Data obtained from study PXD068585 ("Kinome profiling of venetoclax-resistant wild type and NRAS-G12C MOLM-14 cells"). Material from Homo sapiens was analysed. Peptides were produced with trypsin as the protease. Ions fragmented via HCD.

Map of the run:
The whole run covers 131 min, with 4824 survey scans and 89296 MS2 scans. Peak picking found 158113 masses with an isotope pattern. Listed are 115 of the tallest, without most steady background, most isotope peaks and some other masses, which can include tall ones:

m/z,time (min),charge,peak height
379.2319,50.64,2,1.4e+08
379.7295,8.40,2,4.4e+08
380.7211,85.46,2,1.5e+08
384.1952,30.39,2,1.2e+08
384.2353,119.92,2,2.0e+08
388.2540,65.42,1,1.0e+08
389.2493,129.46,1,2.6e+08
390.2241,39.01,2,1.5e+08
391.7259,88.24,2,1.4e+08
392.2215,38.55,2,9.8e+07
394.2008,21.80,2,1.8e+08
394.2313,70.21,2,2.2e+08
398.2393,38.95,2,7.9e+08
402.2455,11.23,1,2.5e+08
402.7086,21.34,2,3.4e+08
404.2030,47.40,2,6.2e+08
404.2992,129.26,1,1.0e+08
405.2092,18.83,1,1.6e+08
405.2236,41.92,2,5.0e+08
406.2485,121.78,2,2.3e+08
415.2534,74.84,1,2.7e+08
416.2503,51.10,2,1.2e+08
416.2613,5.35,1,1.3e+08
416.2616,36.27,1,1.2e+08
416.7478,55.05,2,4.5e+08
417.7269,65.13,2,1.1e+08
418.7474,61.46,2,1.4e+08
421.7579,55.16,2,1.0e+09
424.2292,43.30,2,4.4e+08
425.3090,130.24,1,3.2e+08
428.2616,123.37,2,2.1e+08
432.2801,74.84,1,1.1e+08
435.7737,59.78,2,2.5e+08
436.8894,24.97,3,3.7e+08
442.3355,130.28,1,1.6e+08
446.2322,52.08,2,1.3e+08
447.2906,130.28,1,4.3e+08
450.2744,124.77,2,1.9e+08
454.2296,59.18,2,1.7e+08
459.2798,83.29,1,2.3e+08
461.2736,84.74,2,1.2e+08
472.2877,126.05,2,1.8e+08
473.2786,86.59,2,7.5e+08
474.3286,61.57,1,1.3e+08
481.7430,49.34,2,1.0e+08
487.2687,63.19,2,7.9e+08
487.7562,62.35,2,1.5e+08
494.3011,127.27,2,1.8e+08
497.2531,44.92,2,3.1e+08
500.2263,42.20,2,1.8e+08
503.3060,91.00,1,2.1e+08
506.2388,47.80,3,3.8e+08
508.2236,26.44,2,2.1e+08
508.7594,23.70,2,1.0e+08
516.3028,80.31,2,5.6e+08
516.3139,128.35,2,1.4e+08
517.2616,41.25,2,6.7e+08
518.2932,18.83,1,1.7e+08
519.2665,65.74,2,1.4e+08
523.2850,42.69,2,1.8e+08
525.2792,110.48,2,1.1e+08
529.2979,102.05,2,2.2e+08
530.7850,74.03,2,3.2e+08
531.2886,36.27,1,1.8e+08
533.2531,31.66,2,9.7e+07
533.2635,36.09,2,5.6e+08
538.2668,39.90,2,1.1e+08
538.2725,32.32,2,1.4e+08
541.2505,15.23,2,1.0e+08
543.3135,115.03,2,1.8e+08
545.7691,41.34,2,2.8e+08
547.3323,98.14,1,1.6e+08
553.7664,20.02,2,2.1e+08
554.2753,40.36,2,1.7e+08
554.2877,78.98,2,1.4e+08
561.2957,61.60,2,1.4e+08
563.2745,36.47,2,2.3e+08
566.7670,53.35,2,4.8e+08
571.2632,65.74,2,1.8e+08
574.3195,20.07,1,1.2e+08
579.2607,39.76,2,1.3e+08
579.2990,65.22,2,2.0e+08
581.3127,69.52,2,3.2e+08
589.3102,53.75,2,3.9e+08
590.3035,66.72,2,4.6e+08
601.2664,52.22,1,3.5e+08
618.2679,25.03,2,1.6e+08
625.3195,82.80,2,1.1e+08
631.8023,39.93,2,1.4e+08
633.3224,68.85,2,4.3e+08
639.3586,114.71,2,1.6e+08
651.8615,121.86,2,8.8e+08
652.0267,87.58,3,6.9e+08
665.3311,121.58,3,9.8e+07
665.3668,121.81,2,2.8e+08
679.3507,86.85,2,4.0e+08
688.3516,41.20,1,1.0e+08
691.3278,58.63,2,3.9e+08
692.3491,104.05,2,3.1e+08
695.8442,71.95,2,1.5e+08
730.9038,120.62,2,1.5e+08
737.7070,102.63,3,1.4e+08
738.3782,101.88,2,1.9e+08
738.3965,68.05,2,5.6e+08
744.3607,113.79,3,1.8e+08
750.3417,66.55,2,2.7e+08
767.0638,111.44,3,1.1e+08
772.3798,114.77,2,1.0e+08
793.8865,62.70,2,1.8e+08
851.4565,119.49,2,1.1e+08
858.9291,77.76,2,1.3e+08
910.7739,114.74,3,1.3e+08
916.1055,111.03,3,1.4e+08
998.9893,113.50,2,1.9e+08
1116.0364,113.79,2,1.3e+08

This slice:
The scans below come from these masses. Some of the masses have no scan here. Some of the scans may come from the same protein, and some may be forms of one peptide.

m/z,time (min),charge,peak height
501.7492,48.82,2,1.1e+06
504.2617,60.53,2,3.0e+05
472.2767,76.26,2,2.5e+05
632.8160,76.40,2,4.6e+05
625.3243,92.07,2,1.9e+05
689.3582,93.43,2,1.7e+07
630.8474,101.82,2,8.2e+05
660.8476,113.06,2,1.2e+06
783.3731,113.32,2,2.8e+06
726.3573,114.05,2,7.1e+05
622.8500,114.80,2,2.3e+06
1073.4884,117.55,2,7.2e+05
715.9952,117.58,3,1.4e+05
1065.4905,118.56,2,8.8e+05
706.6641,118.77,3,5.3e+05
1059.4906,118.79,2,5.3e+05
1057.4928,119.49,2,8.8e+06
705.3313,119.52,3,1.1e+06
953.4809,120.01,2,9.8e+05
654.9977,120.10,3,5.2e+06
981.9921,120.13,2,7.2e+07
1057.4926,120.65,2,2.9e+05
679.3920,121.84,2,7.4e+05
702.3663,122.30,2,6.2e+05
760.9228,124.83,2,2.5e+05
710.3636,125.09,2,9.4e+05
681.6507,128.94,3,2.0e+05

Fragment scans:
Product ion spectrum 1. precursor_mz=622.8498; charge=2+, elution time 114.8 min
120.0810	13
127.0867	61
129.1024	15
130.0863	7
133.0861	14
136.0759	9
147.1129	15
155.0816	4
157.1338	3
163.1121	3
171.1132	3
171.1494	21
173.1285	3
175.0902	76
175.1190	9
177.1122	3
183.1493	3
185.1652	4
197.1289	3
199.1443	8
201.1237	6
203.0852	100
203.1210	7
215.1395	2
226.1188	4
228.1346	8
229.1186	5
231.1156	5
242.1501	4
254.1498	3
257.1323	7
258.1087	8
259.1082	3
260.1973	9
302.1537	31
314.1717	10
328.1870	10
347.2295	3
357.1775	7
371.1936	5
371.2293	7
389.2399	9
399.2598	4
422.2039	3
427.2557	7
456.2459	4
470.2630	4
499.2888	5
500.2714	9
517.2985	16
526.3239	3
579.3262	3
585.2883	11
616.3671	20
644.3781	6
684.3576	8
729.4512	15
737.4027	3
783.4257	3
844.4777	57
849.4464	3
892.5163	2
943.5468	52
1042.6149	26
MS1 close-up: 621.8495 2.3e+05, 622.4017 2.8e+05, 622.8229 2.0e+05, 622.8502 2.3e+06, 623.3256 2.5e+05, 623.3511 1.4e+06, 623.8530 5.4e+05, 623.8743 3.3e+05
Suggested sequence: AMVVDIVQELK
Match confidence: confident, 99%
What each peak is: {"129.1024": "y1-H2O", "130.0863": "y1-NH3", "147.1129": "y1", "171.1494": "internal VV-CO", "175.0902": "a2", "199.1443": "internal VV", "201.1237": "internal DI-CO", "203.0852": "b2", "203.1210": "internal MV-CO", "228.1346": "internal VQ", "229.1186": "internal DI", "231.1156": "internal MV", "258.1087": "internal QE", "260.1973": "y2", "302.1537": "b3", "314.1717": "internal VVD", "328.1870": "internal VDI", "357.1775": "internal VQE", "371.1936": "internal QEL", "371.2293": "y3-H2O", "389.2399": "y3", "427.2557": "internal VVDI", "456.2459": "internal DIVQ", "470.2630": "internal IVQE", "499.2888": "y4-H2O", "500.2714": "y4-NH3", "517.2985": "y4", "616.3671": "y5", "729.4512": "y6", "844.4777": "y7", "943.5468": "y8", "1042.6149": "y9"}

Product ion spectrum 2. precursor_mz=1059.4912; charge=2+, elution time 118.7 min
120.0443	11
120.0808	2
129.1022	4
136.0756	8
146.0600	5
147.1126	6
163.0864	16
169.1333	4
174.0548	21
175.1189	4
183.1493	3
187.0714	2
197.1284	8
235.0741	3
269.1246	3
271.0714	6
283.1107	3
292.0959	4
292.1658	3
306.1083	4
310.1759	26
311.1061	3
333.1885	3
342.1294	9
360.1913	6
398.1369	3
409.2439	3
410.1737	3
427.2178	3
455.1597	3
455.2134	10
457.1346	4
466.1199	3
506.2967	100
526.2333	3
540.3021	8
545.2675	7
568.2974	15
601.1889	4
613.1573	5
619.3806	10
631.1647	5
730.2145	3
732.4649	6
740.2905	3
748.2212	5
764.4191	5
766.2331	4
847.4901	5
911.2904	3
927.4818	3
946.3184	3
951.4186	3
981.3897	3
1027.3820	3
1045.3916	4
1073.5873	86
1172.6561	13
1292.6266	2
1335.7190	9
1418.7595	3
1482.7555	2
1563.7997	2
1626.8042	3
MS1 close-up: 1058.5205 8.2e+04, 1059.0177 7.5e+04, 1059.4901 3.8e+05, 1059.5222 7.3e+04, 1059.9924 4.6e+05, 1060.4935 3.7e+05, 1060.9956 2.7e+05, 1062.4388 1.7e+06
Suggested sequence: W[Trp->Kynurenin]DGEGSM[Oxidation]YVPEDLLPVYK
Match confidence: fairly confident, 90%
What each peak is: {"129.1022": "y1-H2O", "136.0756": "Imm-Y", "147.1126": "y1", "163.0864": "a1", "169.1333": "internal VP-CO", "187.0714": "internal GE", "197.1284": "internal VP", "235.0741": "internal SM[Oxidation]", "283.1107": "internal M[Oxidation]Y-CO", "292.0959": "internal GSM[Oxidation]", "292.1658": "y2-H2O", "306.1083": "b2", "310.1759": "y2", "311.1061": "internal M[Oxidation]Y", "342.1294": "internal PED", "360.1913": "internal YVP", "398.1369": "internal SM[Oxidation]Y", "409.2439": "y3", "410.1737": "internal M[Oxidation]YV", "455.1597": "internal GSM[Oxidation]Y", "455.2134": "internal PEDL", "506.2967": "y4", "568.2974": "internal PEDLL", "619.3806": "y5", "732.4649": "y6", "847.4901": "y7", "946.3184": "b8", "981.3897": "b9-CH4SO", "1027.3820": "b9-H2O", "1045.3916": "b9", "1073.5873": "y9", "1172.6561": "y10", "1335.7190": "y11", "1418.7595": "y12-CH4SO", "1482.7555": "y12", "1626.8042": "y14"}

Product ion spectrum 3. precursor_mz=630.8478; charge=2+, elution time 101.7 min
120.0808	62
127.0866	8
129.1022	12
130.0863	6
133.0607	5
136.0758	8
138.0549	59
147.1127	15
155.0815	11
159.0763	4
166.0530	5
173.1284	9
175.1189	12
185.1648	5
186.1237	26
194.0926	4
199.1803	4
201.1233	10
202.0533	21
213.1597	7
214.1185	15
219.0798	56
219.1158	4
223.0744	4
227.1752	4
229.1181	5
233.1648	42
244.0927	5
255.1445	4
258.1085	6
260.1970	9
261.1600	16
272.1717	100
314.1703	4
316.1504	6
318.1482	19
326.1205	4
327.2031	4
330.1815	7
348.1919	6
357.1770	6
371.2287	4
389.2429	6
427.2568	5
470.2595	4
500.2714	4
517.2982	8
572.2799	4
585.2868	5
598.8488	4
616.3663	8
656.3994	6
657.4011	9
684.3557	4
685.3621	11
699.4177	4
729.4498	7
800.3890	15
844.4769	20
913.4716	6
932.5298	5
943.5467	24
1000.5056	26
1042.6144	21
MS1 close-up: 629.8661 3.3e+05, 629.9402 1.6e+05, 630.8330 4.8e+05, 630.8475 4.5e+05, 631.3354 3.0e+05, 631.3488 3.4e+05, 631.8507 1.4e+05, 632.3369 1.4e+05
Against scan 1, the neutral mass is about 16.00 Da heavier. Recurring here: that scan's y2, y3, y4, y5, y6, y7, y8 and y9. Shifted by that mass: scan 1's b2 to 219.0798, b3 to 318.1482.
Suggested sequence: AM[Oxidation]VVDIVQELK
Match confidence: confident, 99%
What each peak is: {"129.1022": "y1-H2O", "130.0863": "y1-NH3", "147.1127": "y1", "155.0815": "b2-CH4SO", "219.0798": "b2", "260.1970": "y2", "314.1703": "internal VVD", "318.1482": "b3", "357.1770": "internal VQE", "371.2287": "y3-H2O", "389.2429": "y3", "427.2568": "internal VVDI", "470.2595": "internal IVQE", "500.2714": "y4-NH3", "517.2982": "y4", "598.8488": "p-CH4SO 2+", "616.3663": "y5", "729.4498": "y6", "844.4769": "y7", "943.5467": "y8", "1042.6144": "y9"}

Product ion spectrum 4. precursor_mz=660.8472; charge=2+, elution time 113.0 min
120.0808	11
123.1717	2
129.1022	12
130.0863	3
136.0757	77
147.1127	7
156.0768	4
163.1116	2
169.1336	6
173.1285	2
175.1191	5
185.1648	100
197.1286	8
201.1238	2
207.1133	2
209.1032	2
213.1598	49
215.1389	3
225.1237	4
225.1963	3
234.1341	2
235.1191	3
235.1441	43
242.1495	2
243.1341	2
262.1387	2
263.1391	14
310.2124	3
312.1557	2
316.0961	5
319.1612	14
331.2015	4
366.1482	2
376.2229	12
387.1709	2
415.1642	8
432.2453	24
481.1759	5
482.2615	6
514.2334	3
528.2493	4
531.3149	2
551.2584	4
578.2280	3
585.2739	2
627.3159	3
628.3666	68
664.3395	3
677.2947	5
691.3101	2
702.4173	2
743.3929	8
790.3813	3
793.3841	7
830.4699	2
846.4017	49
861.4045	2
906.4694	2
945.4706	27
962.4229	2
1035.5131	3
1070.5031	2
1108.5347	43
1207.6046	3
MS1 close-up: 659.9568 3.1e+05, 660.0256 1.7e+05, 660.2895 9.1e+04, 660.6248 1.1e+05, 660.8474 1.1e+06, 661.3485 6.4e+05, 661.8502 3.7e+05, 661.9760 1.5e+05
Suggested sequence: LVYVCDPVLGDK
Match confidence: confident, 99%
What each peak is: {"129.1022": "y1-H2O", "130.0863": "y1-NH3", "136.0757": "Imm-Y", "147.1127": "y1", "169.1336": "internal PV-CO", "185.1648": "a2", "197.1286": "internal PV", "213.1598": "b2", "235.1441": "internal VY-CO", "262.1387": "y2", "263.1391": "internal VY", "310.2124": "internal PVL", "312.1557": "internal DPV", "316.0961": "internal CDP", "319.1612": "y3", "366.1482": "internal YVC", "376.2229": "b3", "415.1642": "internal VCDP", "432.2453": "y4", "481.1759": "internal YVCD", "482.2615": "internal PVLGD", "531.3149": "y5", "628.3666": "y6", "743.3929": "y7", "790.3813": "b7", "846.4017": "y8", "945.4706": "y9", "1108.5347": "y10", "1207.6046": "y11"}

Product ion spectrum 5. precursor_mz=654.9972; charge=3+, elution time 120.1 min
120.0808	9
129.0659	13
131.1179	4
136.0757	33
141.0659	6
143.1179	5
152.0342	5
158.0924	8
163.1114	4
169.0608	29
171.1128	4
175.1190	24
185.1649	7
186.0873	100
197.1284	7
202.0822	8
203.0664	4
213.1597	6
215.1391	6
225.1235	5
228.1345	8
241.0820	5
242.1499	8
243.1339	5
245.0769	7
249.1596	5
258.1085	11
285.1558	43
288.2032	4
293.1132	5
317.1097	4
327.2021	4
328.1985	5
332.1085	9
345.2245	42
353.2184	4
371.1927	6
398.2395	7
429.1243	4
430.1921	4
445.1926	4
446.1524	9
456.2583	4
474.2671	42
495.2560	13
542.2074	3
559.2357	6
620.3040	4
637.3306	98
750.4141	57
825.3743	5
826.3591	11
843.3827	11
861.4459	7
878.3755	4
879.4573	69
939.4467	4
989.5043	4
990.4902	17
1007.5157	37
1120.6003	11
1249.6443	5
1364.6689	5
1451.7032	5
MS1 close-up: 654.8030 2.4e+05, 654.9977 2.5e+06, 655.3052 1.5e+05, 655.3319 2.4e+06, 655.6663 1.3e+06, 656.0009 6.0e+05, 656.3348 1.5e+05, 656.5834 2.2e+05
Suggested sequence: GQVLNSDELQELYEGLR
Match confidence: confident, 99%
What each peak is: {"136.0757": "Imm-Y", "143.1179": "internal GL-CO", "158.0924": "a2", "169.0608": "b2-NH3", "171.1128": "internal GL", "175.1190": "y1", "185.1649": "internal VL-CO", "186.0873": "b2", "202.0822": "internal NS", "203.0664": "internal SD", "213.1597": "internal VL", "215.1391": "internal EL-CO", "225.1235": "internal EL-H2O", "228.1345": "internal QV", "242.1499": "internal LQ", "243.1339": "internal EL", "245.0769": "internal DE", "258.1085": "internal QE", "285.1558": "b3", "288.2032": "y2", "293.1132": "internal YE", "317.1097": "internal NSD", "327.2021": "internal VLN", "328.1985": "y3-NH3", "332.1085": "internal SDE", "345.2245": "y3", "371.1927": "internal ELQ", "398.2395": "b4", "430.1921": "internal LNSD", "445.1926": "internal SDEL", "446.1524": "internal NSDE", "456.2583": "y4-H2O", "474.2671": "y4", "495.2560": "b5-NH3", "620.3040": "y5-NH3", "637.3306": "y5", "750.4141": "y6", "825.3743": "b8-H2O", "826.3591": "b8-NH3", "843.3827": "b8", "861.4459": "y7-H2O", "879.4573": "y7", "939.4467": "b9-NH3", "989.5043": "y8-H2O", "990.4902": "y8-NH3", "1007.5157": "y8", "1120.6003": "y9", "1249.6443": "y10", "1364.6689": "y11", "1451.7032": "y12"}

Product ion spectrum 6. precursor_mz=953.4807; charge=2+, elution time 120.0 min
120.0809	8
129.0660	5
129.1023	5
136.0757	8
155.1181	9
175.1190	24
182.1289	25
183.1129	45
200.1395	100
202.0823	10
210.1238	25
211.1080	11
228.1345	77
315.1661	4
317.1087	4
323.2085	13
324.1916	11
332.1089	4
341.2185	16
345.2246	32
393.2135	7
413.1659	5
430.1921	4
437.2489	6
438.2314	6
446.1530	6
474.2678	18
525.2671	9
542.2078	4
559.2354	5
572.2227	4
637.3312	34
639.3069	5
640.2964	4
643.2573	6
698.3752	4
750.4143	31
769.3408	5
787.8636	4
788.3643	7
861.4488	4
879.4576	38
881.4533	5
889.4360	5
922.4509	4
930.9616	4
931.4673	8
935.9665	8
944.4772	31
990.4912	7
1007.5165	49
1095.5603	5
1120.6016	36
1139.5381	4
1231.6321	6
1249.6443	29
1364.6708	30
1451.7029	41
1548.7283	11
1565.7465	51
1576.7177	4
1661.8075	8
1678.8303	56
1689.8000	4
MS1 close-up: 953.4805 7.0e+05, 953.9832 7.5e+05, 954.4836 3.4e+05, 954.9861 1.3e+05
Against scan 5, this peptide measures about 57.02 Da lighter. Shared peaks include that scan's y5, y6, y7, y8, y9, y10, y11 and y12. Moved by the same mass: scan 5's b3 to 228.1345 (b2 here), b4 to 341.2185 (b3 here).
Suggested sequence: QVLNSDELQELYEGLR
Match confidence: confident, 99%
What each peak is: {"136.0757": "Imm-Y", "175.1190": "y1", "200.1395": "a2", "202.0823": "internal NS", "210.1238": "b2-H2O", "211.1080": "b2-NH3", "228.1345": "b2", "315.1661": "internal LNS", "317.1087": "internal NSD", "323.2085": "b3-H2O", "324.1916": "b3-NH3", "332.1089": "internal SDE", "341.2185": "b3", "345.2246": "y3", "430.1921": "internal LNSD", "437.2489": "b4-H2O", "438.2314": "b4-NH3", "446.1530": "internal NSDE", "474.2678": "y4", "525.2671": "b5-NH3", "637.3312": "y5", "639.3069": "b6-H2O", "640.2964": "b6-NH3", "750.4143": "y6", "769.3408": "b7-NH3", "861.4488": "y7-H2O", "879.4576": "y7", "944.4772": "p-H2O 2+", "990.4912": "y8-NH3", "1007.5165": "y8", "1120.6016": "y9", "1231.6321": "y10-H2O", "1249.6443": "y10", "1364.6708": "y11", "1451.7029": "y12", "1548.7283": "y13-NH3", "1565.7465": "y13", "1661.8075": "y14-NH3", "1678.8303": "y14"}

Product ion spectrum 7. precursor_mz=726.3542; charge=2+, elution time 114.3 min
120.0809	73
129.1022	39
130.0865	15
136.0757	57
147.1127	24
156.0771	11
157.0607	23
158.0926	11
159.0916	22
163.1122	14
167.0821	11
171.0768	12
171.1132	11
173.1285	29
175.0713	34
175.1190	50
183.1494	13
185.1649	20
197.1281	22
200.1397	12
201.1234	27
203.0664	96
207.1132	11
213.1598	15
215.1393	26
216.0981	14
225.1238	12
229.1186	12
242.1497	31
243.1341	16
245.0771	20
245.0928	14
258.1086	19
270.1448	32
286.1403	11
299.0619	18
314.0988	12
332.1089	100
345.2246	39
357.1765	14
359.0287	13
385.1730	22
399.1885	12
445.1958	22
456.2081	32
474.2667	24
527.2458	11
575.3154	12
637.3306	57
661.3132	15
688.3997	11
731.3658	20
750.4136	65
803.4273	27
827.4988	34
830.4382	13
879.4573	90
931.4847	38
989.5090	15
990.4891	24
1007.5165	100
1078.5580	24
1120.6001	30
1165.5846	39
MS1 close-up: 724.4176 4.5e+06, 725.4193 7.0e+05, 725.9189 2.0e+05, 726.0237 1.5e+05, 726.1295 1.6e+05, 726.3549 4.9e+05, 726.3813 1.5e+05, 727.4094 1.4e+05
Compared with scan 6, the neutral mass is about 454.25 Da lighter. Shared peaks include scan 6's y1, y3, y4, y5, y6, y7, y8 and y9.
Suggested sequence: SDELQELYEGLR
Match confidence: confident, 99%
What each peak is: {"136.0757": "Imm-Y", "158.0926": "y1-NH3", "171.1132": "internal GL", "175.0713": "a2", "175.1190": "y1", "203.0664": "b2", "215.1393": "internal EL-CO", "225.1238": "internal EL-H2O", "242.1497": "internal LQ", "243.1341": "internal EL", "245.0771": "internal DE", "258.1086": "internal QE", "314.0988": "b3-H2O", "332.1089": "b3", "345.2246": "y3", "445.1958": "b4", "474.2667": "y4", "637.3306": "y5", "750.4136": "y6", "879.4573": "y7", "989.5090": "y8-H2O", "990.4891": "y8-NH3", "1007.5165": "y8", "1120.6001": "y9"}

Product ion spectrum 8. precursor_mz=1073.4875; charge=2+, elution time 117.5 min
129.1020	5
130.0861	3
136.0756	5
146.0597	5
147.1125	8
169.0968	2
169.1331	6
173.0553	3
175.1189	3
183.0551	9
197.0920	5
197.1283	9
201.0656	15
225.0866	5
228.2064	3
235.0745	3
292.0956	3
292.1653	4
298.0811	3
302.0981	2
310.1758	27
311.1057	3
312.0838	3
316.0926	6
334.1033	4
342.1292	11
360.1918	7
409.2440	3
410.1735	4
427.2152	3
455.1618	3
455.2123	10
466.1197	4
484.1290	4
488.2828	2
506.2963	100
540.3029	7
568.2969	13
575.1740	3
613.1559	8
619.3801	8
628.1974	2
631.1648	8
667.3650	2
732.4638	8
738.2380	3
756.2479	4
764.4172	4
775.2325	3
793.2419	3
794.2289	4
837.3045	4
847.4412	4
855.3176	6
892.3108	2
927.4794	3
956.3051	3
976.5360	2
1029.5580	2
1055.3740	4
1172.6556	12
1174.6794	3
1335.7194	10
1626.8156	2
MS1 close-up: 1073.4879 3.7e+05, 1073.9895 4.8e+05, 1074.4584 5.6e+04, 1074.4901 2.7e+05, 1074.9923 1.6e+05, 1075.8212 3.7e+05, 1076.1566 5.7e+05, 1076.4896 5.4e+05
Relative to scan 2, the neutral mass is about 27.99 Da heavier. Shared peaks include that scan's y2, y3, y4, y5, y6, y10, y11 and y14. Shifted by that mass: that scan's b2 to 334.1033.
Suggested sequence: W[Dioxidation]DGEGSM[Oxidation]YVPEDLLPVYK
Match confidence: fairly confident, 90%
What each peak is: {"129.1020": "y1-H2O", "130.0861": "y1-NH3", "136.0756": "Imm-Y", "147.1125": "y1", "169.1331": "internal VP-CO", "173.0553": "internal DG", "197.1283": "internal VP", "235.0745": "internal SM[Oxidation]", "292.0956": "internal GSM[Oxidation]", "292.1653": "y2-H2O", "302.0981": "internal DGE", "310.1758": "y2", "311.1057": "internal M[Oxidation]Y", "316.0926": "b2-H2O", "334.1033": "b2", "342.1292": "internal PED", "360.1918": "internal YVP", "409.2440": "y3", "410.1735": "internal M[Oxidation]YV", "455.1618": "internal GSM[Oxidation]Y", "455.2123": "internal PEDL", "488.2828": "y4-H2O", "506.2963": "y4", "568.2969": "internal PEDLL", "619.3801": "y5", "732.4638": "y6", "793.2419": "b7-H2O", "956.3051": "b8-H2O", "976.5360": "y8", "1055.3740": "b9-H2O", "1172.6556": "y10", "1335.7194": "y11", "1626.8156": "y14"}

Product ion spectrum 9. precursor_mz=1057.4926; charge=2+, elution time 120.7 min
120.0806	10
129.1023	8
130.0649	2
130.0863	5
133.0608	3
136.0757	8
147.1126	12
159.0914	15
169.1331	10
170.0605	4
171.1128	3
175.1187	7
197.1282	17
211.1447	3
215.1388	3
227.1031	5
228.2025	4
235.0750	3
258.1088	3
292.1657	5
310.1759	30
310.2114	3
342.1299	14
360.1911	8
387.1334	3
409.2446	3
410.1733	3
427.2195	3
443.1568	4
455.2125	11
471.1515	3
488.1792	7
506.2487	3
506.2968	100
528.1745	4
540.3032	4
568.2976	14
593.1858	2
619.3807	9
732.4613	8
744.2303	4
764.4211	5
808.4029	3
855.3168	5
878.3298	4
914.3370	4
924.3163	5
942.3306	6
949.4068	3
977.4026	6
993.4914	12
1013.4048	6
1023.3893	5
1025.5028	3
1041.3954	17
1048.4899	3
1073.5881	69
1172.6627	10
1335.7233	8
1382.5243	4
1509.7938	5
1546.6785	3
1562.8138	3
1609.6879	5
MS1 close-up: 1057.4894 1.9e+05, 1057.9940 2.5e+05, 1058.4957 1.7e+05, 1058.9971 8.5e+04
Relative to scan 2, the neutral mass is about 4.00 Da lighter. Shared peaks include scan 2's y2, y3, y4, y5, y6, y9, y10 and y11. Moved by the same mass: that scan's b8 to 942.3306, b9 to 1041.3954.
Suggested sequence: WDGEGSM[Oxidation]YVPEDLLPVYK
Match confidence: confident, 99%
What each peak is: {"129.1023": "y1-H2O", "130.0863": "y1-NH3", "136.0757": "Imm-Y", "147.1126": "y1", "159.0914": "Imm-W", "169.1331": "internal VP-CO", "197.1282": "internal VP", "211.1447": "internal LP", "227.1031": "internal PE", "235.0750": "internal SM[Oxidation]", "292.1657": "y2-H2O", "310.1759": "y2", "310.2114": "internal LPV", "342.1299": "internal PED", "360.1911": "internal YVP", "409.2446": "y3", "410.1733": "internal M[Oxidation]YV", "455.2125": "internal PEDL", "488.1792": "b4", "506.2968": "y4", "568.2976": "internal PEDLL", "619.3807": "y5", "732.4613": "y6", "878.3298": "b8-CH4SO", "914.3370": "a8", "924.3163": "b8-H2O", "942.3306": "b8", "977.4026": "b9-CH4SO", "1013.4048": "a9", "1023.3893": "b9-H2O", "1041.3954": "b9", "1048.4899": "p-H2O 2+", "1073.5881": "y9", "1172.6627": "y10", "1335.7233": "y11", "1382.5243": "b12", "1562.8138": "y14-CH4SO"}

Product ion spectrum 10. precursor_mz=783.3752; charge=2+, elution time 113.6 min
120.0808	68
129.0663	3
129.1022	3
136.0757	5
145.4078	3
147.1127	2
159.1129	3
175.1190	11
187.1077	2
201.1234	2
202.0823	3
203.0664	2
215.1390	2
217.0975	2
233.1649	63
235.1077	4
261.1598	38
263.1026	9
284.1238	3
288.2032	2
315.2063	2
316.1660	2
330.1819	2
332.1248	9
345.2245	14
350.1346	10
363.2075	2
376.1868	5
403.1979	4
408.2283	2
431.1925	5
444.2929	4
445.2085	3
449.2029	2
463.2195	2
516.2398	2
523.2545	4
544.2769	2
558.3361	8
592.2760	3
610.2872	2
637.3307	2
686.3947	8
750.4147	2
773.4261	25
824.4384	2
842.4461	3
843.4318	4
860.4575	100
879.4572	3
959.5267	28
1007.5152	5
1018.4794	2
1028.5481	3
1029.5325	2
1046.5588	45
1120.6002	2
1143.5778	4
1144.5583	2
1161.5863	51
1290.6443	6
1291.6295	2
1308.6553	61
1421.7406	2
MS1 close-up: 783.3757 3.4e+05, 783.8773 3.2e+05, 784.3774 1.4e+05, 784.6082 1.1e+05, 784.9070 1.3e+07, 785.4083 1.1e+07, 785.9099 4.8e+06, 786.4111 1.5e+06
Against scan 7, the neutral mass is about 114.04 Da heavier. The peaks in common include scan 7's y1, y3, y5, y6, y7, y8 and y9.
Suggested sequence: NSDELQELYEGLR
Match confidence: fairly confident, 85%
Close rivals: another sequence or form, doubtful, 15%
What each peak is: {"136.0757": "Imm-Y", "175.1190": "y1", "202.0823": "b2", "288.2032": "y2", "345.2245": "y3", "637.3307": "y5", "750.4147": "y6", "879.4572": "y7", "1007.5152": "y8", "1120.6002": "y9"}

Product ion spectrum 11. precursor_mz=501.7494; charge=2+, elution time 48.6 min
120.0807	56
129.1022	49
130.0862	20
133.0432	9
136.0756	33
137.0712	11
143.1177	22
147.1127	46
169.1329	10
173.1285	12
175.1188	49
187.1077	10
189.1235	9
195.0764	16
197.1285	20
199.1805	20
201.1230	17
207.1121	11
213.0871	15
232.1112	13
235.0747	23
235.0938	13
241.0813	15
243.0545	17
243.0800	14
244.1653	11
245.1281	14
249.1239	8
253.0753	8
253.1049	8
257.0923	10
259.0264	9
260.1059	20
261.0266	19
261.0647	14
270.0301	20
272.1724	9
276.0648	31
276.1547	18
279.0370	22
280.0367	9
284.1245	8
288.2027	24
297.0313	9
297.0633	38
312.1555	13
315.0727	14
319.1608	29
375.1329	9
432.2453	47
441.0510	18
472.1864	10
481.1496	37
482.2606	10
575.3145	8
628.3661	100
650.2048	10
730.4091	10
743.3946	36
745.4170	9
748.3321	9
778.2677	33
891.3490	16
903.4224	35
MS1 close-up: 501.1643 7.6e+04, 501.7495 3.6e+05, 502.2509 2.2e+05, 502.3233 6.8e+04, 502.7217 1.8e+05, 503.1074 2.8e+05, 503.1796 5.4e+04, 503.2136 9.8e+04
Compared with scan 4, the neutral mass is about 318.20 Da lighter. Recurring here: scan 4's y1, y3, y4, y6 and y7. Moved by the same mass: that scan's b7 to 472.1864 (b4 here).
Suggested sequence: VC[Carbamidomethyl]DPVLGDK
Match confidence: confident, 99%
What each peak is: {"129.1022": "y1-H2O", "130.0862": "y1-NH3", "133.0432": "Imm-C(cam)", "147.1127": "y1", "232.1112": "a2", "260.1059": "b2", "312.1555": "internal DPV", "319.1608": "y3", "375.1329": "b3", "432.2453": "y4", "472.1864": "b4", "482.2606": "internal PVLGD", "628.3661": "y6", "743.3946": "y7", "903.4224": "y8"}

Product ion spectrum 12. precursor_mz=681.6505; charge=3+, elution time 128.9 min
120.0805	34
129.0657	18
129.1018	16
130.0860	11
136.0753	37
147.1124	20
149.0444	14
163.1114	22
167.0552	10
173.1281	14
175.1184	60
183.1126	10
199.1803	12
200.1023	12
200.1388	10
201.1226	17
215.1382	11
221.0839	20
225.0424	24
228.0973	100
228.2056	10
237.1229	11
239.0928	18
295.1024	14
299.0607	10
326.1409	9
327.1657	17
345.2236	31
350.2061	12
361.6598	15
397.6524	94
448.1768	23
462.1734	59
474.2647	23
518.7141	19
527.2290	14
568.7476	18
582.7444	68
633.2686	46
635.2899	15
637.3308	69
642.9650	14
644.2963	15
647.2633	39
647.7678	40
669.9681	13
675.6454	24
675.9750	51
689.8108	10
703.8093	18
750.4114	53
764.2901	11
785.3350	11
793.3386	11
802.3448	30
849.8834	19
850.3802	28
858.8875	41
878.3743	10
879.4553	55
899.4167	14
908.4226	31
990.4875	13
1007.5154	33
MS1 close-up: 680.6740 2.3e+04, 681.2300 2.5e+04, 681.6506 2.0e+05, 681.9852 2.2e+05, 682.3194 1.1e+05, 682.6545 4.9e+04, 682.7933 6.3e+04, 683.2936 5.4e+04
Compared with scan 5, the neutral mass is about 79.96 Da heavier. Shared peaks include that scan's y1, y3, y4, y5, y6, y7 and y8.
Suggested sequence: GQVLNS[Phospho]DELQELYEGLR
Match confidence: tentative, 50%
Close rivals: another sequence or form, tentative, 50%
What each peak is: {"136.0753": "Imm-Y", "175.1184": "y1", "345.2236": "y3", "474.2647": "y4", "637.3308": "y5", "675.6454": "p-H2O 3+", "675.9750": "p-NH3 3+", "750.4114": "y6", "879.4553": "y7", "990.4875": "y8-NH3", "1007.5154": "y8"}

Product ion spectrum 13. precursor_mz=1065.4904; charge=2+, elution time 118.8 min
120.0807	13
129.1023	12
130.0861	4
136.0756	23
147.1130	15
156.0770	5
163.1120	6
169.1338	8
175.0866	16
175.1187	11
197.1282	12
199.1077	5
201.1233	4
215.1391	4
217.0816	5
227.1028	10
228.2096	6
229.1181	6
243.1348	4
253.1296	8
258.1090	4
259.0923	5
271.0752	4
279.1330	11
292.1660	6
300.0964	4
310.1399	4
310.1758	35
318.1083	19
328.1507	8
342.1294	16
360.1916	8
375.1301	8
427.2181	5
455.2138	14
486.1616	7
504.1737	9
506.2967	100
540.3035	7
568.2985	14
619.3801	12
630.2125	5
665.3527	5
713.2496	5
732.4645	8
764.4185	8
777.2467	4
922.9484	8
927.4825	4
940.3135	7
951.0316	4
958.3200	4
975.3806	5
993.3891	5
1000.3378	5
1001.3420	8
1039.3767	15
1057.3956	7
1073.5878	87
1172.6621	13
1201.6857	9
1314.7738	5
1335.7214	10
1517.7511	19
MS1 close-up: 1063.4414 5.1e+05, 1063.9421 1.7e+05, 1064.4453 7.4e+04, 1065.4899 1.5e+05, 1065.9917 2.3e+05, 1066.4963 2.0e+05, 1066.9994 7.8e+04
Against scan 9, this peptide measures about 16.00 Da heavier. The peaks in common include scan 9's y1, y2, y4, y5, y6, y9, y10 and y11. Moved by the same mass: that scan's b4 to 504.1737, b8 to 958.3200, b9 to 1057.3956.
Suggested sequence: W[Oxidation]DGEGSM[Oxidation]YVPEDLLPVYK
Match confidence: leaning, 70%
Close rivals: another sequence or form, doubtful, 30%
What each peak is: {"129.1023": "y1-H2O", "130.0861": "y1-NH3", "136.0756": "Imm-Y", "147.1130": "y1", "169.1338": "internal VP-CO", "175.0866": "a1", "197.1282": "internal VP", "199.1077": "internal PE-CO", "201.1233": "internal DL-CO", "227.1028": "internal PE", "229.1181": "internal DL", "292.1660": "y2-H2O", "300.0964": "b2-H2O", "310.1758": "y2", "318.1083": "b2", "342.1294": "internal PED", "360.1916": "internal YVP", "375.1301": "b3", "455.2138": "internal PEDL", "486.1616": "b4-H2O", "504.1737": "b4", "506.2967": "y4", "568.2985": "internal PEDLL", "619.3801": "y5", "630.2125": "b6-H2O", "665.3527": "internal PEDLLP", "732.4645": "y6", "777.2467": "b7-H2O", "940.3135": "b8-H2O", "958.3200": "b8", "993.3891": "b9-CH4SO", "1039.3767": "b9-H2O", "1057.3956": "b9", "1073.5878": "y9", "1172.6621": "y10", "1335.7214": "y11"}

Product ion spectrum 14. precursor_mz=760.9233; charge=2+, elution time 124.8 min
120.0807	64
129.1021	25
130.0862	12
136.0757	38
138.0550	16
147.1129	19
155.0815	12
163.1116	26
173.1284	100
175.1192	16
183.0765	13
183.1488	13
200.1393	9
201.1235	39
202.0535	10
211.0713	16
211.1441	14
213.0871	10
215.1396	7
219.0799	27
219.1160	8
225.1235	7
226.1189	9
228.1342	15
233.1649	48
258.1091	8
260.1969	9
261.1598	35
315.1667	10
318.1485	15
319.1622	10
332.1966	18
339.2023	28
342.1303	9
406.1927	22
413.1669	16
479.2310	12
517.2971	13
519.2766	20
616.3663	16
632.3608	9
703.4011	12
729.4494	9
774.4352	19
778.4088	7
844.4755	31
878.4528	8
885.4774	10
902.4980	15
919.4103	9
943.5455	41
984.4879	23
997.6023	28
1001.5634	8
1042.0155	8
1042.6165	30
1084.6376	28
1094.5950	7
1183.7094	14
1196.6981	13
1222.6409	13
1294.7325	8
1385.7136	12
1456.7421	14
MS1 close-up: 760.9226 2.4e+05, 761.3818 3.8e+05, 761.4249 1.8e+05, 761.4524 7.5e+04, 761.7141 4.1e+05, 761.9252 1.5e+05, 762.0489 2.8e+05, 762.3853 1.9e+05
Relative to scan 3, the neutral mass is about 260.15 Da heavier. The peaks in common include that scan's y1, y2, y4, y5, y6, y7, y8 and y9. Moved by the same mass: that scan's b2 to 479.2310 (b4 here).
Suggested sequence: FLAM[Oxidation]VVDIVQELK
Match confidence: confident, 99%
What each peak is: {"120.0807": "Imm-F", "129.1021": "y1-H2O", "130.0862": "y1-NH3", "147.1129": "y1", "233.1649": "a2", "260.1969": "y2", "261.1598": "b2", "318.1485": "internal AM[Oxidation]V", "332.1966": "b3", "479.2310": "b4", "517.2971": "y4", "616.3663": "y5", "729.4494": "y6", "844.4755": "y7", "943.5455": "y8", "1042.6165": "y9"}

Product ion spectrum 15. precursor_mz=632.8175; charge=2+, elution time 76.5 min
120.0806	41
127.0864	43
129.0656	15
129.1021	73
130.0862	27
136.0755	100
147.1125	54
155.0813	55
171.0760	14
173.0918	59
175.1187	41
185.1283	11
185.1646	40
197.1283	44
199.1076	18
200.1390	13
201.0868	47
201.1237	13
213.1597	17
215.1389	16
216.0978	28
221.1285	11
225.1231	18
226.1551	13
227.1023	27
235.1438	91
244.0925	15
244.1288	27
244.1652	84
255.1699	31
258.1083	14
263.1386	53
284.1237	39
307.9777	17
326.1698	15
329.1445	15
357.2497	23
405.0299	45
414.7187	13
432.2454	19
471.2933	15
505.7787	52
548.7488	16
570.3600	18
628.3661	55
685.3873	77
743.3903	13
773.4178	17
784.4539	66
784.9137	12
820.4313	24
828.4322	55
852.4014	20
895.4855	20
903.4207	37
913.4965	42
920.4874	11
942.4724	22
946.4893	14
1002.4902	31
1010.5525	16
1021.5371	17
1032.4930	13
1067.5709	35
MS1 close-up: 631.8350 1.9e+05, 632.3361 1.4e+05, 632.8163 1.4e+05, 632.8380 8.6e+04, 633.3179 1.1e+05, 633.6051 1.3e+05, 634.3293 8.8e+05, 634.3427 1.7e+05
Relative to scan 4, the neutral mass is about 56.06 Da lighter. Shared peaks include scan 4's y1, y4, y6 and y7.
Suggested sequence: VYVC[Carbamidomethyl]DPVLGDK
Match confidence: confident, 99%
What each peak is: {"129.1021": "y1-H2O", "130.0862": "y1-NH3", "136.0755": "Imm-Y", "147.1125": "y1", "235.1438": "a2", "244.1288": "y2-H2O", "263.1386": "b2", "432.2454": "y4", "628.3661": "y6", "743.3903": "y7", "903.4207": "y8", "1002.4902": "y9"}

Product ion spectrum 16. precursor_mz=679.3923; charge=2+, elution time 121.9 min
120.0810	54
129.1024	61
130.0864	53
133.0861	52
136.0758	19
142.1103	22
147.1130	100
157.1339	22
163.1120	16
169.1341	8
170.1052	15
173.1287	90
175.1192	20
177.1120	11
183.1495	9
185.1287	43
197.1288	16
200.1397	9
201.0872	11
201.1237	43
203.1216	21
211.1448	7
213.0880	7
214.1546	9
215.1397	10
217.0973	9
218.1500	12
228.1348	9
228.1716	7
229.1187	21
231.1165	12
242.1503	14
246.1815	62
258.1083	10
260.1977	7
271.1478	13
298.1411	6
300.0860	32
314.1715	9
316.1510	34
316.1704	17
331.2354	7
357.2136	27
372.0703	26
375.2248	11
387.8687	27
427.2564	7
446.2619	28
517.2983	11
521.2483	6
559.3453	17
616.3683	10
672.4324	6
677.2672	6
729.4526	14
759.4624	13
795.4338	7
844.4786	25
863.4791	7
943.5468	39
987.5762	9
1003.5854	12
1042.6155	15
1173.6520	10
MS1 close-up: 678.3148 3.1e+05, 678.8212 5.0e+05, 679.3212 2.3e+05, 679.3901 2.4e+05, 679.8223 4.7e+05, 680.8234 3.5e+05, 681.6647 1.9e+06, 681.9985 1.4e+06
Relative to scan 1, the neutral mass is about 113.09 Da heavier. The peaks in common include that scan's y1, y2, y4, y5, y6, y7, y8 and y9. Moved by the same mass: that scan's b2 to 316.1704 (b3 here).
Suggested sequence: LAMVVDIVQELK
Match confidence: confident, 99%
What each peak is: {"129.1024": "y1-H2O", "130.0864": "y1-NH3", "147.1130": "y1", "157.1339": "a2", "185.1287": "b2", "260.1977": "y2", "314.1715": "internal VVD", "316.1704": "b3", "427.2564": "internal VVDI", "517.2983": "y4", "616.3683": "y5", "729.4526": "y6", "844.4786": "y7", "943.5468": "y8", "1042.6155": "y9", "1173.6520": "y10"}

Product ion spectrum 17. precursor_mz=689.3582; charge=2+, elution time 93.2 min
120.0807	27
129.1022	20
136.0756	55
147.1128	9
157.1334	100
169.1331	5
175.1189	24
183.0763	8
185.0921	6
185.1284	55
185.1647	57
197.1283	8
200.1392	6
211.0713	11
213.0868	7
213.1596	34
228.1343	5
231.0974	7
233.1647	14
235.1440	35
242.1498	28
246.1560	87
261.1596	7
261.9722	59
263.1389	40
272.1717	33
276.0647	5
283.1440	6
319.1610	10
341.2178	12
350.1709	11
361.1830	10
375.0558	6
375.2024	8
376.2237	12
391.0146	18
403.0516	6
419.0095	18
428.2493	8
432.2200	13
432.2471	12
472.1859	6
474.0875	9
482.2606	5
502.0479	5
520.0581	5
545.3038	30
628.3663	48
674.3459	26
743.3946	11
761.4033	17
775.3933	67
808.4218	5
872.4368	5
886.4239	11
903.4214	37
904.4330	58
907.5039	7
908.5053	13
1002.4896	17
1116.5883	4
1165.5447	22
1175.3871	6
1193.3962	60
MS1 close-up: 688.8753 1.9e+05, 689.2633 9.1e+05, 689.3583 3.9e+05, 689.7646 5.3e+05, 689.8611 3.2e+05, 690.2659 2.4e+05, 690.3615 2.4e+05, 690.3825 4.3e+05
Relative to scan 4, this peptide measures about 57.02 Da heavier. Recurring here: that scan's b2, b3, y1, y3, y4, y6 and y7. Moved by the same mass: scan 4's y8 to 903.4214, y9 to 1002.4896, y10 to 1165.5447.
Suggested sequence: LVYVC[Carbamidomethyl]DPVLGDK
Match confidence: confident, 99%
What each peak is: {"129.1022": "y1-H2O", "136.0756": "Imm-Y", "147.1128": "y1", "185.1647": "a2", "213.1596": "b2", "319.1610": "y3", "376.2237": "b3", "432.2471": "y4", "472.1859": "internal VC[Carbamidomethyl]DP", "482.2606": "internal PVLGD", "628.3663": "y6", "743.3946": "y7", "903.4214": "y8", "1002.4896": "y9", "1116.5883": "b10", "1165.5447": "y10"}

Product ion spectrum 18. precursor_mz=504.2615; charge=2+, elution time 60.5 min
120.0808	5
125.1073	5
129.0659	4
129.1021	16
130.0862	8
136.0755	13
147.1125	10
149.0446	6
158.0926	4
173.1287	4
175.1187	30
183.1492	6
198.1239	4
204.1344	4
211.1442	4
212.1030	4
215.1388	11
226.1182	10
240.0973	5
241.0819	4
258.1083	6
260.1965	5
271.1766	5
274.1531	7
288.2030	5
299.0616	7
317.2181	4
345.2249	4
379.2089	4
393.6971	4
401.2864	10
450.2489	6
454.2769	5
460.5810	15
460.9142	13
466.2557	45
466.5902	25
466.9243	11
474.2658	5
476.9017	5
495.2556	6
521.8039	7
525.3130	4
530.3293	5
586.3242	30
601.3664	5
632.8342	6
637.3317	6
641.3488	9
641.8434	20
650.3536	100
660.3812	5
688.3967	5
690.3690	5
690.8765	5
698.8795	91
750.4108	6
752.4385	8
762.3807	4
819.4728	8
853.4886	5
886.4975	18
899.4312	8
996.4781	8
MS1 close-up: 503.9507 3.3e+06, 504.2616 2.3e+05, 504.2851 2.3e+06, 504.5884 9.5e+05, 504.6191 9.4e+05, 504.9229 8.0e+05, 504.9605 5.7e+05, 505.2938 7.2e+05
Against scan 7, this peptide measures about 444.19 Da lighter. Shared peaks include scan 7's y1, y3, y4, y5 and y6.
Suggested sequence: QELYEGLR
Match confidence: fairly confident, 90%
What each peak is: {"136.0755": "Imm-Y", "158.0926": "y1-NH3", "175.1187": "y1", "240.0973": "b2-H2O", "241.0819": "b2-NH3", "258.1083": "b2", "271.1766": "y2-NH3", "288.2030": "y2", "345.2249": "y3", "474.2658": "y4", "495.2556": "p-H2O 2+", "637.3317": "y5", "750.4108": "y6"}

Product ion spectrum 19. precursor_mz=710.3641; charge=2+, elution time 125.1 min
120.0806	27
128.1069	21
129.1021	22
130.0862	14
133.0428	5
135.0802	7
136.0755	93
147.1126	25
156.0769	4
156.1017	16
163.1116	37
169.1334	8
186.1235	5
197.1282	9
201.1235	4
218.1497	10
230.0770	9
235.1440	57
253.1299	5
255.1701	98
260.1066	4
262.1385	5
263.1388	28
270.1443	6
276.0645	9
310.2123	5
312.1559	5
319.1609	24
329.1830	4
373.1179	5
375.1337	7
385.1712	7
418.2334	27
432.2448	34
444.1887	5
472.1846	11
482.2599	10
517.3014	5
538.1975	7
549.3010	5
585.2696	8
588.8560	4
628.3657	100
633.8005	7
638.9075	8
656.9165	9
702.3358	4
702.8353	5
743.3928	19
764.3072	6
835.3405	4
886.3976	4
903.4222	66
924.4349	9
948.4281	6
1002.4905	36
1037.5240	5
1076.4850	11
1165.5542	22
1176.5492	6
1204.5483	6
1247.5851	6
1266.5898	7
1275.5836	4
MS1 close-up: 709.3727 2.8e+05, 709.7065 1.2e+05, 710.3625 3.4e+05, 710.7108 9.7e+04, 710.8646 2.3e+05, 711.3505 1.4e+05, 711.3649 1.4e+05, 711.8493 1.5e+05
Against scan 17, the neutral mass is about 42.01 Da heavier. The peaks in common include that scan's y1, y3, y4, y6, y7, y8, y9 and y10. Shifted by that mass: scan 17's b2 to 255.1701, b3 to 418.2334.
Suggested sequence: [Acetyl]-LVYVC[Carbamidomethyl]DPVLGDK
Match confidence: fairly confident, 90%
What each peak is: {"128.1069": "a1", "129.1021": "y1-H2O", "130.0862": "y1-NH3", "133.0428": "Imm-C(cam)", "136.0755": "Imm-Y", "147.1126": "y1", "156.1017": "b1", "169.1334": "internal PV-CO", "197.1282": "internal PV", "235.1440": "internal VY-CO", "255.1701": "b2", "260.1066": "internal VC[Carbamidomethyl]", "262.1385": "y2", "263.1388": "internal VY", "276.0645": "internal C[Carbamidomethyl]D", "310.2123": "internal PVL", "312.1559": "internal DPV", "319.1609": "y3", "373.1179": "internal C[Carbamidomethyl]DP", "375.1337": "internal VC[Carbamidomethyl]D", "418.2334": "b3", "432.2448": "y4", "472.1846": "internal VC[Carbamidomethyl]DP", "482.2599": "internal PVLGD", "517.3014": "b4", "538.1975": "internal YVC[Carbamidomethyl]D", "628.3657": "y6", "743.3928": "y7", "886.3976": "y8-NH3", "903.4222": "y8", "1002.4905": "y9", "1165.5542": "y10", "1247.5851": "y11-NH3"}

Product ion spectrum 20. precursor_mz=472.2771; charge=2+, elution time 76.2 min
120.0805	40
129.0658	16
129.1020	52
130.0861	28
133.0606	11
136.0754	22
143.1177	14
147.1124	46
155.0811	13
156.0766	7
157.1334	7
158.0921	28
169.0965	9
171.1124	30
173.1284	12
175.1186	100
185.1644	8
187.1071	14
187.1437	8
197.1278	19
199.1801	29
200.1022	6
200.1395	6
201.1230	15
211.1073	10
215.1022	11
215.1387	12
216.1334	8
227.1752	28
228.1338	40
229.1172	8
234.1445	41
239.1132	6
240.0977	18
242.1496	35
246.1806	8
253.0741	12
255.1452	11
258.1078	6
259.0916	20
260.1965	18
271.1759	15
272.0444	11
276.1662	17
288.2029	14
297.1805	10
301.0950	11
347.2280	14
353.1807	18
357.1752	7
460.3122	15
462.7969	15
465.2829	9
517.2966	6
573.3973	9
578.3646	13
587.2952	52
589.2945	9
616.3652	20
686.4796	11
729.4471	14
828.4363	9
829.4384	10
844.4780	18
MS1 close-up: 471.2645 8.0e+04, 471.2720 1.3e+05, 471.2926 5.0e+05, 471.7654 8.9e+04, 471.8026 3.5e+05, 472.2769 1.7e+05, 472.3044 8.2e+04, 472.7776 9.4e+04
Relative to scan 1, this peptide measures about 301.15 Da lighter. The peaks in common include that scan's y1, y2, y4, y5, y6 and y7.
Suggested sequence: VDIVQELK
Match confidence: confident, 99%
What each peak is: {"129.1020": "y1-H2O", "130.0861": "y1-NH3", "147.1124": "y1", "187.1071": "a2", "215.1022": "b2", "260.1965": "y2", "517.2966": "y4", "616.3652": "y5", "729.4471": "y6", "844.4780": "y7"}

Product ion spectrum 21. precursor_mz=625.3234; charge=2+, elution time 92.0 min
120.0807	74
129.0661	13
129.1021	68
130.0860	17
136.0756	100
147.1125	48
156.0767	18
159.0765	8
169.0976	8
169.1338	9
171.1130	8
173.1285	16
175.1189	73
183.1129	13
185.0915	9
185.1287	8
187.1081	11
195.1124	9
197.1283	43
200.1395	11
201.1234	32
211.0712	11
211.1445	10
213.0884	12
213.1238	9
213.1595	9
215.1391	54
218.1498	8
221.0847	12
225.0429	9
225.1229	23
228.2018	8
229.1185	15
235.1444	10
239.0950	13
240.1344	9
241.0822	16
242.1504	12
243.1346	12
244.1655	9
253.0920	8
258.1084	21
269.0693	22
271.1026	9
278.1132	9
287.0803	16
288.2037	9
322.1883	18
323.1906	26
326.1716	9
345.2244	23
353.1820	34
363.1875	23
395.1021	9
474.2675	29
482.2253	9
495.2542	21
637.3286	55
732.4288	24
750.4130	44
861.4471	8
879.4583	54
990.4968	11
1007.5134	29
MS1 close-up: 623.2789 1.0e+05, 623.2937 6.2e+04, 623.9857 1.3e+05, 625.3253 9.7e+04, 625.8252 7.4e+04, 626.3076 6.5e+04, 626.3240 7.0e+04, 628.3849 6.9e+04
Relative to scan 7, the neutral mass is about 202.06 Da lighter. Shared peaks include that scan's y1, y3, y4, y5, y6, y7 and y8. Moved by the same mass: scan 7's b4 to 243.1346 (b2 here).
Suggested sequence: ELQELYEGLR
Match confidence: confident, 99%
What each peak is: {"136.0756": "Imm-Y", "171.1130": "internal GL", "175.1189": "y1", "215.1391": "a2", "225.1229": "b2-H2O", "242.1504": "internal LQ", "243.1346": "b2", "258.1084": "internal QE", "288.2037": "y2", "345.2244": "y3", "353.1820": "b3-H2O", "474.2675": "y4", "482.2253": "b4-H2O", "495.2542": "y8-H2O 2+", "637.3286": "y5", "750.4130": "y6", "861.4471": "y7-H2O", "879.4583": "y7", "990.4968": "y8-NH3", "1007.5134": "y8"}

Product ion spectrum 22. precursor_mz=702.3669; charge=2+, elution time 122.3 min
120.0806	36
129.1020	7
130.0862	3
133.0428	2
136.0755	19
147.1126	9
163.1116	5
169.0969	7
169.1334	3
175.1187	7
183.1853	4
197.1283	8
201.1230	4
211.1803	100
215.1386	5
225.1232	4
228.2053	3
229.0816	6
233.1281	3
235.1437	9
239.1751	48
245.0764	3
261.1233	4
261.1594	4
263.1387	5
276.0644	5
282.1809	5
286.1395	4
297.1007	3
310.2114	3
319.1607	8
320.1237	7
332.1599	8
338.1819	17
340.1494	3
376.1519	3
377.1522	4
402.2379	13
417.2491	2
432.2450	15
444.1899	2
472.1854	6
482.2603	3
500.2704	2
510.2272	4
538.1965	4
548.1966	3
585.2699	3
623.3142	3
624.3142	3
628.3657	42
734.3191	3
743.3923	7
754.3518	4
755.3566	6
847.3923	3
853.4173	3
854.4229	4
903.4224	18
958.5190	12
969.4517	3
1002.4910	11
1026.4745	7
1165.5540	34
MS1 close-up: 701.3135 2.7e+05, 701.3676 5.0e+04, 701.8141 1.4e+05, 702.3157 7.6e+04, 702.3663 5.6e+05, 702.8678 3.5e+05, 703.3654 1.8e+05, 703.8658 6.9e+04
Relative to scan 17, this peptide measures about 26.02 Da heavier. Recurring here: scan 17's y1, y3, y4, y6, y7, y8, y9 and y10. Moved by the same mass: that scan's b2 to 239.1751, b3 to 402.2379.
Suggested sequence: [Delta:H(2)C(2)]-LVYVC[Carbamidomethyl]DPVLGDK
Match confidence: fairly confident, 85%
Close rivals: another sequence or form, doubtful, 15%
What each peak is: {"129.1020": "y1-H2O", "130.0862": "y1-NH3", "133.0428": "Imm-C(cam)", "136.0755": "Imm-Y", "147.1126": "y1", "169.1334": "internal PV-CO", "197.1283": "internal PV", "211.1803": "a2", "235.1437": "internal VY-CO", "239.1751": "b2", "263.1387": "internal VY", "276.0644": "internal C[Carbamidomethyl]D", "286.1395": "internal LGD", "310.2114": "internal PVL", "319.1607": "y3", "402.2379": "b3", "432.2450": "y4", "472.1854": "internal VC[Carbamidomethyl]DP", "482.2603": "internal PVLGD", "538.1965": "internal YVC[Carbamidomethyl]D", "628.3657": "y6", "743.3923": "y7", "903.4224": "y8", "1002.4910": "y9", "1165.5540": "y10"}

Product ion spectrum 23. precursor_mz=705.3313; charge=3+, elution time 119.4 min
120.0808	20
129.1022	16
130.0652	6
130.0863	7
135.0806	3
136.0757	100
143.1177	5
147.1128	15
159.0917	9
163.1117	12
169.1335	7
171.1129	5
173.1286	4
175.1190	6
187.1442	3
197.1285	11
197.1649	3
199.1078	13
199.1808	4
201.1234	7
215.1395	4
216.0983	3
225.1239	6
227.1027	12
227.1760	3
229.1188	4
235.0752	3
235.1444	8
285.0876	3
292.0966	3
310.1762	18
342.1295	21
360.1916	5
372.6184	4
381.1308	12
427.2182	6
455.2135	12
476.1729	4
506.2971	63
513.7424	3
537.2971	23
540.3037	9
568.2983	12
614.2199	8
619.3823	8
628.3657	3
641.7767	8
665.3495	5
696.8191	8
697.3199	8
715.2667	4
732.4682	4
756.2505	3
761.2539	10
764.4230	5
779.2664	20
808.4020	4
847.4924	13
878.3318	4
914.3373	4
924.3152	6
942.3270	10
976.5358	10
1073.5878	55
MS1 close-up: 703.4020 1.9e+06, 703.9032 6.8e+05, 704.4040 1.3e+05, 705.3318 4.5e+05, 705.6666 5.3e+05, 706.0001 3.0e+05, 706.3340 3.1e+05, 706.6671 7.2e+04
Same neutral mass as scan 9, at another charge. Recurring here: that scan's b8, y1, y2, y4, y5, y6 and y9.
Suggested sequence: WDGEGSM[Oxidation]YVPEDLLPVYK
Match confidence: confident, 99%
What each peak is: {"129.1022": "y1-H2O", "130.0863": "y1-NH3", "136.0757": "Imm-Y", "147.1128": "y1", "159.0917": "Imm-W", "169.1335": "internal VP-CO", "197.1285": "internal VP", "199.1078": "internal PE-CO", "199.1808": "internal LL-CO", "201.1234": "internal DL-CO", "227.1027": "internal PE", "227.1760": "internal LL", "229.1188": "internal DL", "235.0752": "internal SM[Oxidation]", "292.0966": "internal GSM[Oxidation]", "310.1762": "y2", "342.1295": "internal PED", "360.1916": "internal YVP", "455.2135": "internal PEDL", "506.2971": "y4", "537.2971": "y9 2+", "568.2983": "internal PEDLL", "614.2199": "b6-H2O", "619.3823": "y5", "665.3495": "internal PEDLLP", "715.2667": "b7-CH4SO", "732.4682": "y6", "761.2539": "b7-H2O", "779.2664": "b7", "847.4924": "y7", "878.3318": "b8-CH4SO", "914.3373": "a8", "924.3152": "b8-H2O", "942.3270": "b8", "976.5358": "y8", "1073.5878": "y9"}

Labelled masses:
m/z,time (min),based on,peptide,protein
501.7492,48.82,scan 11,VC[Carbamidomethyl]DPVLGDK,PDXK
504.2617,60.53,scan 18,QELYEGLR,PDXK
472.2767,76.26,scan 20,VDIVQELK,PDXK
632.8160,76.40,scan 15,VYVC[Carbamidomethyl]DPVLGDK,PDXK
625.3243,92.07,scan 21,ELQELYEGLR,PDXK
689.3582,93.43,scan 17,LVYVC[Carbamidomethyl]DPVLGDK,PDXK
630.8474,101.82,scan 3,AM[Oxidation]VVDIVQELK,PDXK
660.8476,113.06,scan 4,LVYVCDPVLGDK,PDXK
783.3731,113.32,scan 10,NSDELQELYEGLR,PDXK
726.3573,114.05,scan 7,SDELQELYEGLR,PDXK
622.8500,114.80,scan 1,AMVVDIVQELK,PDXK
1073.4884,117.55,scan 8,W[Dioxidation]DGEGSM[Oxidation]YVPEDLLPVYK,PDXK
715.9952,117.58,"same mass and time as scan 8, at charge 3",W[Dioxidation]DGEGSM[Oxidation]YVPEDLLPVYK,PDXK
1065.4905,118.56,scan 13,W[Oxidation]DGEGSM[Oxidation]YVPEDLLPVYK (uncertain),"PDXK, if the peptide is right"
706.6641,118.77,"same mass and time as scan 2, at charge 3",W[Trp->Kynurenin]DGEGSM[Oxidation]YVPEDLLPVYK,PDXK
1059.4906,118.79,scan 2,W[Trp->Kynurenin]DGEGSM[Oxidation]YVPEDLLPVYK,PDXK
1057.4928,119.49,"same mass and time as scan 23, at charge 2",WDGEGSM[Oxidation]YVPEDLLPVYK,PDXK
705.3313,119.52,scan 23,WDGEGSM[Oxidation]YVPEDLLPVYK,PDXK
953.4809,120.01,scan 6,QVLNSDELQELYEGLR,PDXK
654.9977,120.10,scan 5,GQVLNSDELQELYEGLR,PDXK
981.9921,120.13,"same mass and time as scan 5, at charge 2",GQVLNSDELQELYEGLR,PDXK
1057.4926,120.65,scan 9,WDGEGSM[Oxidation]YVPEDLLPVYK,PDXK
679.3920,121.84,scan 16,LAMVVDIVQELK,PDXK
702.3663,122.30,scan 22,[Delta:H(2)C(2)]-LVYVC[Carbamidomethyl]DPVLGDK,PDXK
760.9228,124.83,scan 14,FLAM[Oxidation]VVDIVQELK,PDXK
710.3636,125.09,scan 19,[Acetyl]-LVYVC[Carbamidomethyl]DPVLGDK,PDXK
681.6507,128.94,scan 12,GQVLNS[Phospho]DELQELYEGLR (uncertain),"PDXK, if the peptide is right"

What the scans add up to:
- Scans 1, 2, 3, 4, 5, 6, 7, 8, 9, 10, 11, 14, 15, 16, 17, 18, 19, 20, 21, 22 and 23: 14 peptides of Pyridoxal kinase (PDXK, O00764). These scans cover residues 54-70, 90-102 and 108-137 of its 312 residues. Scans 12 and 13 may belong here too.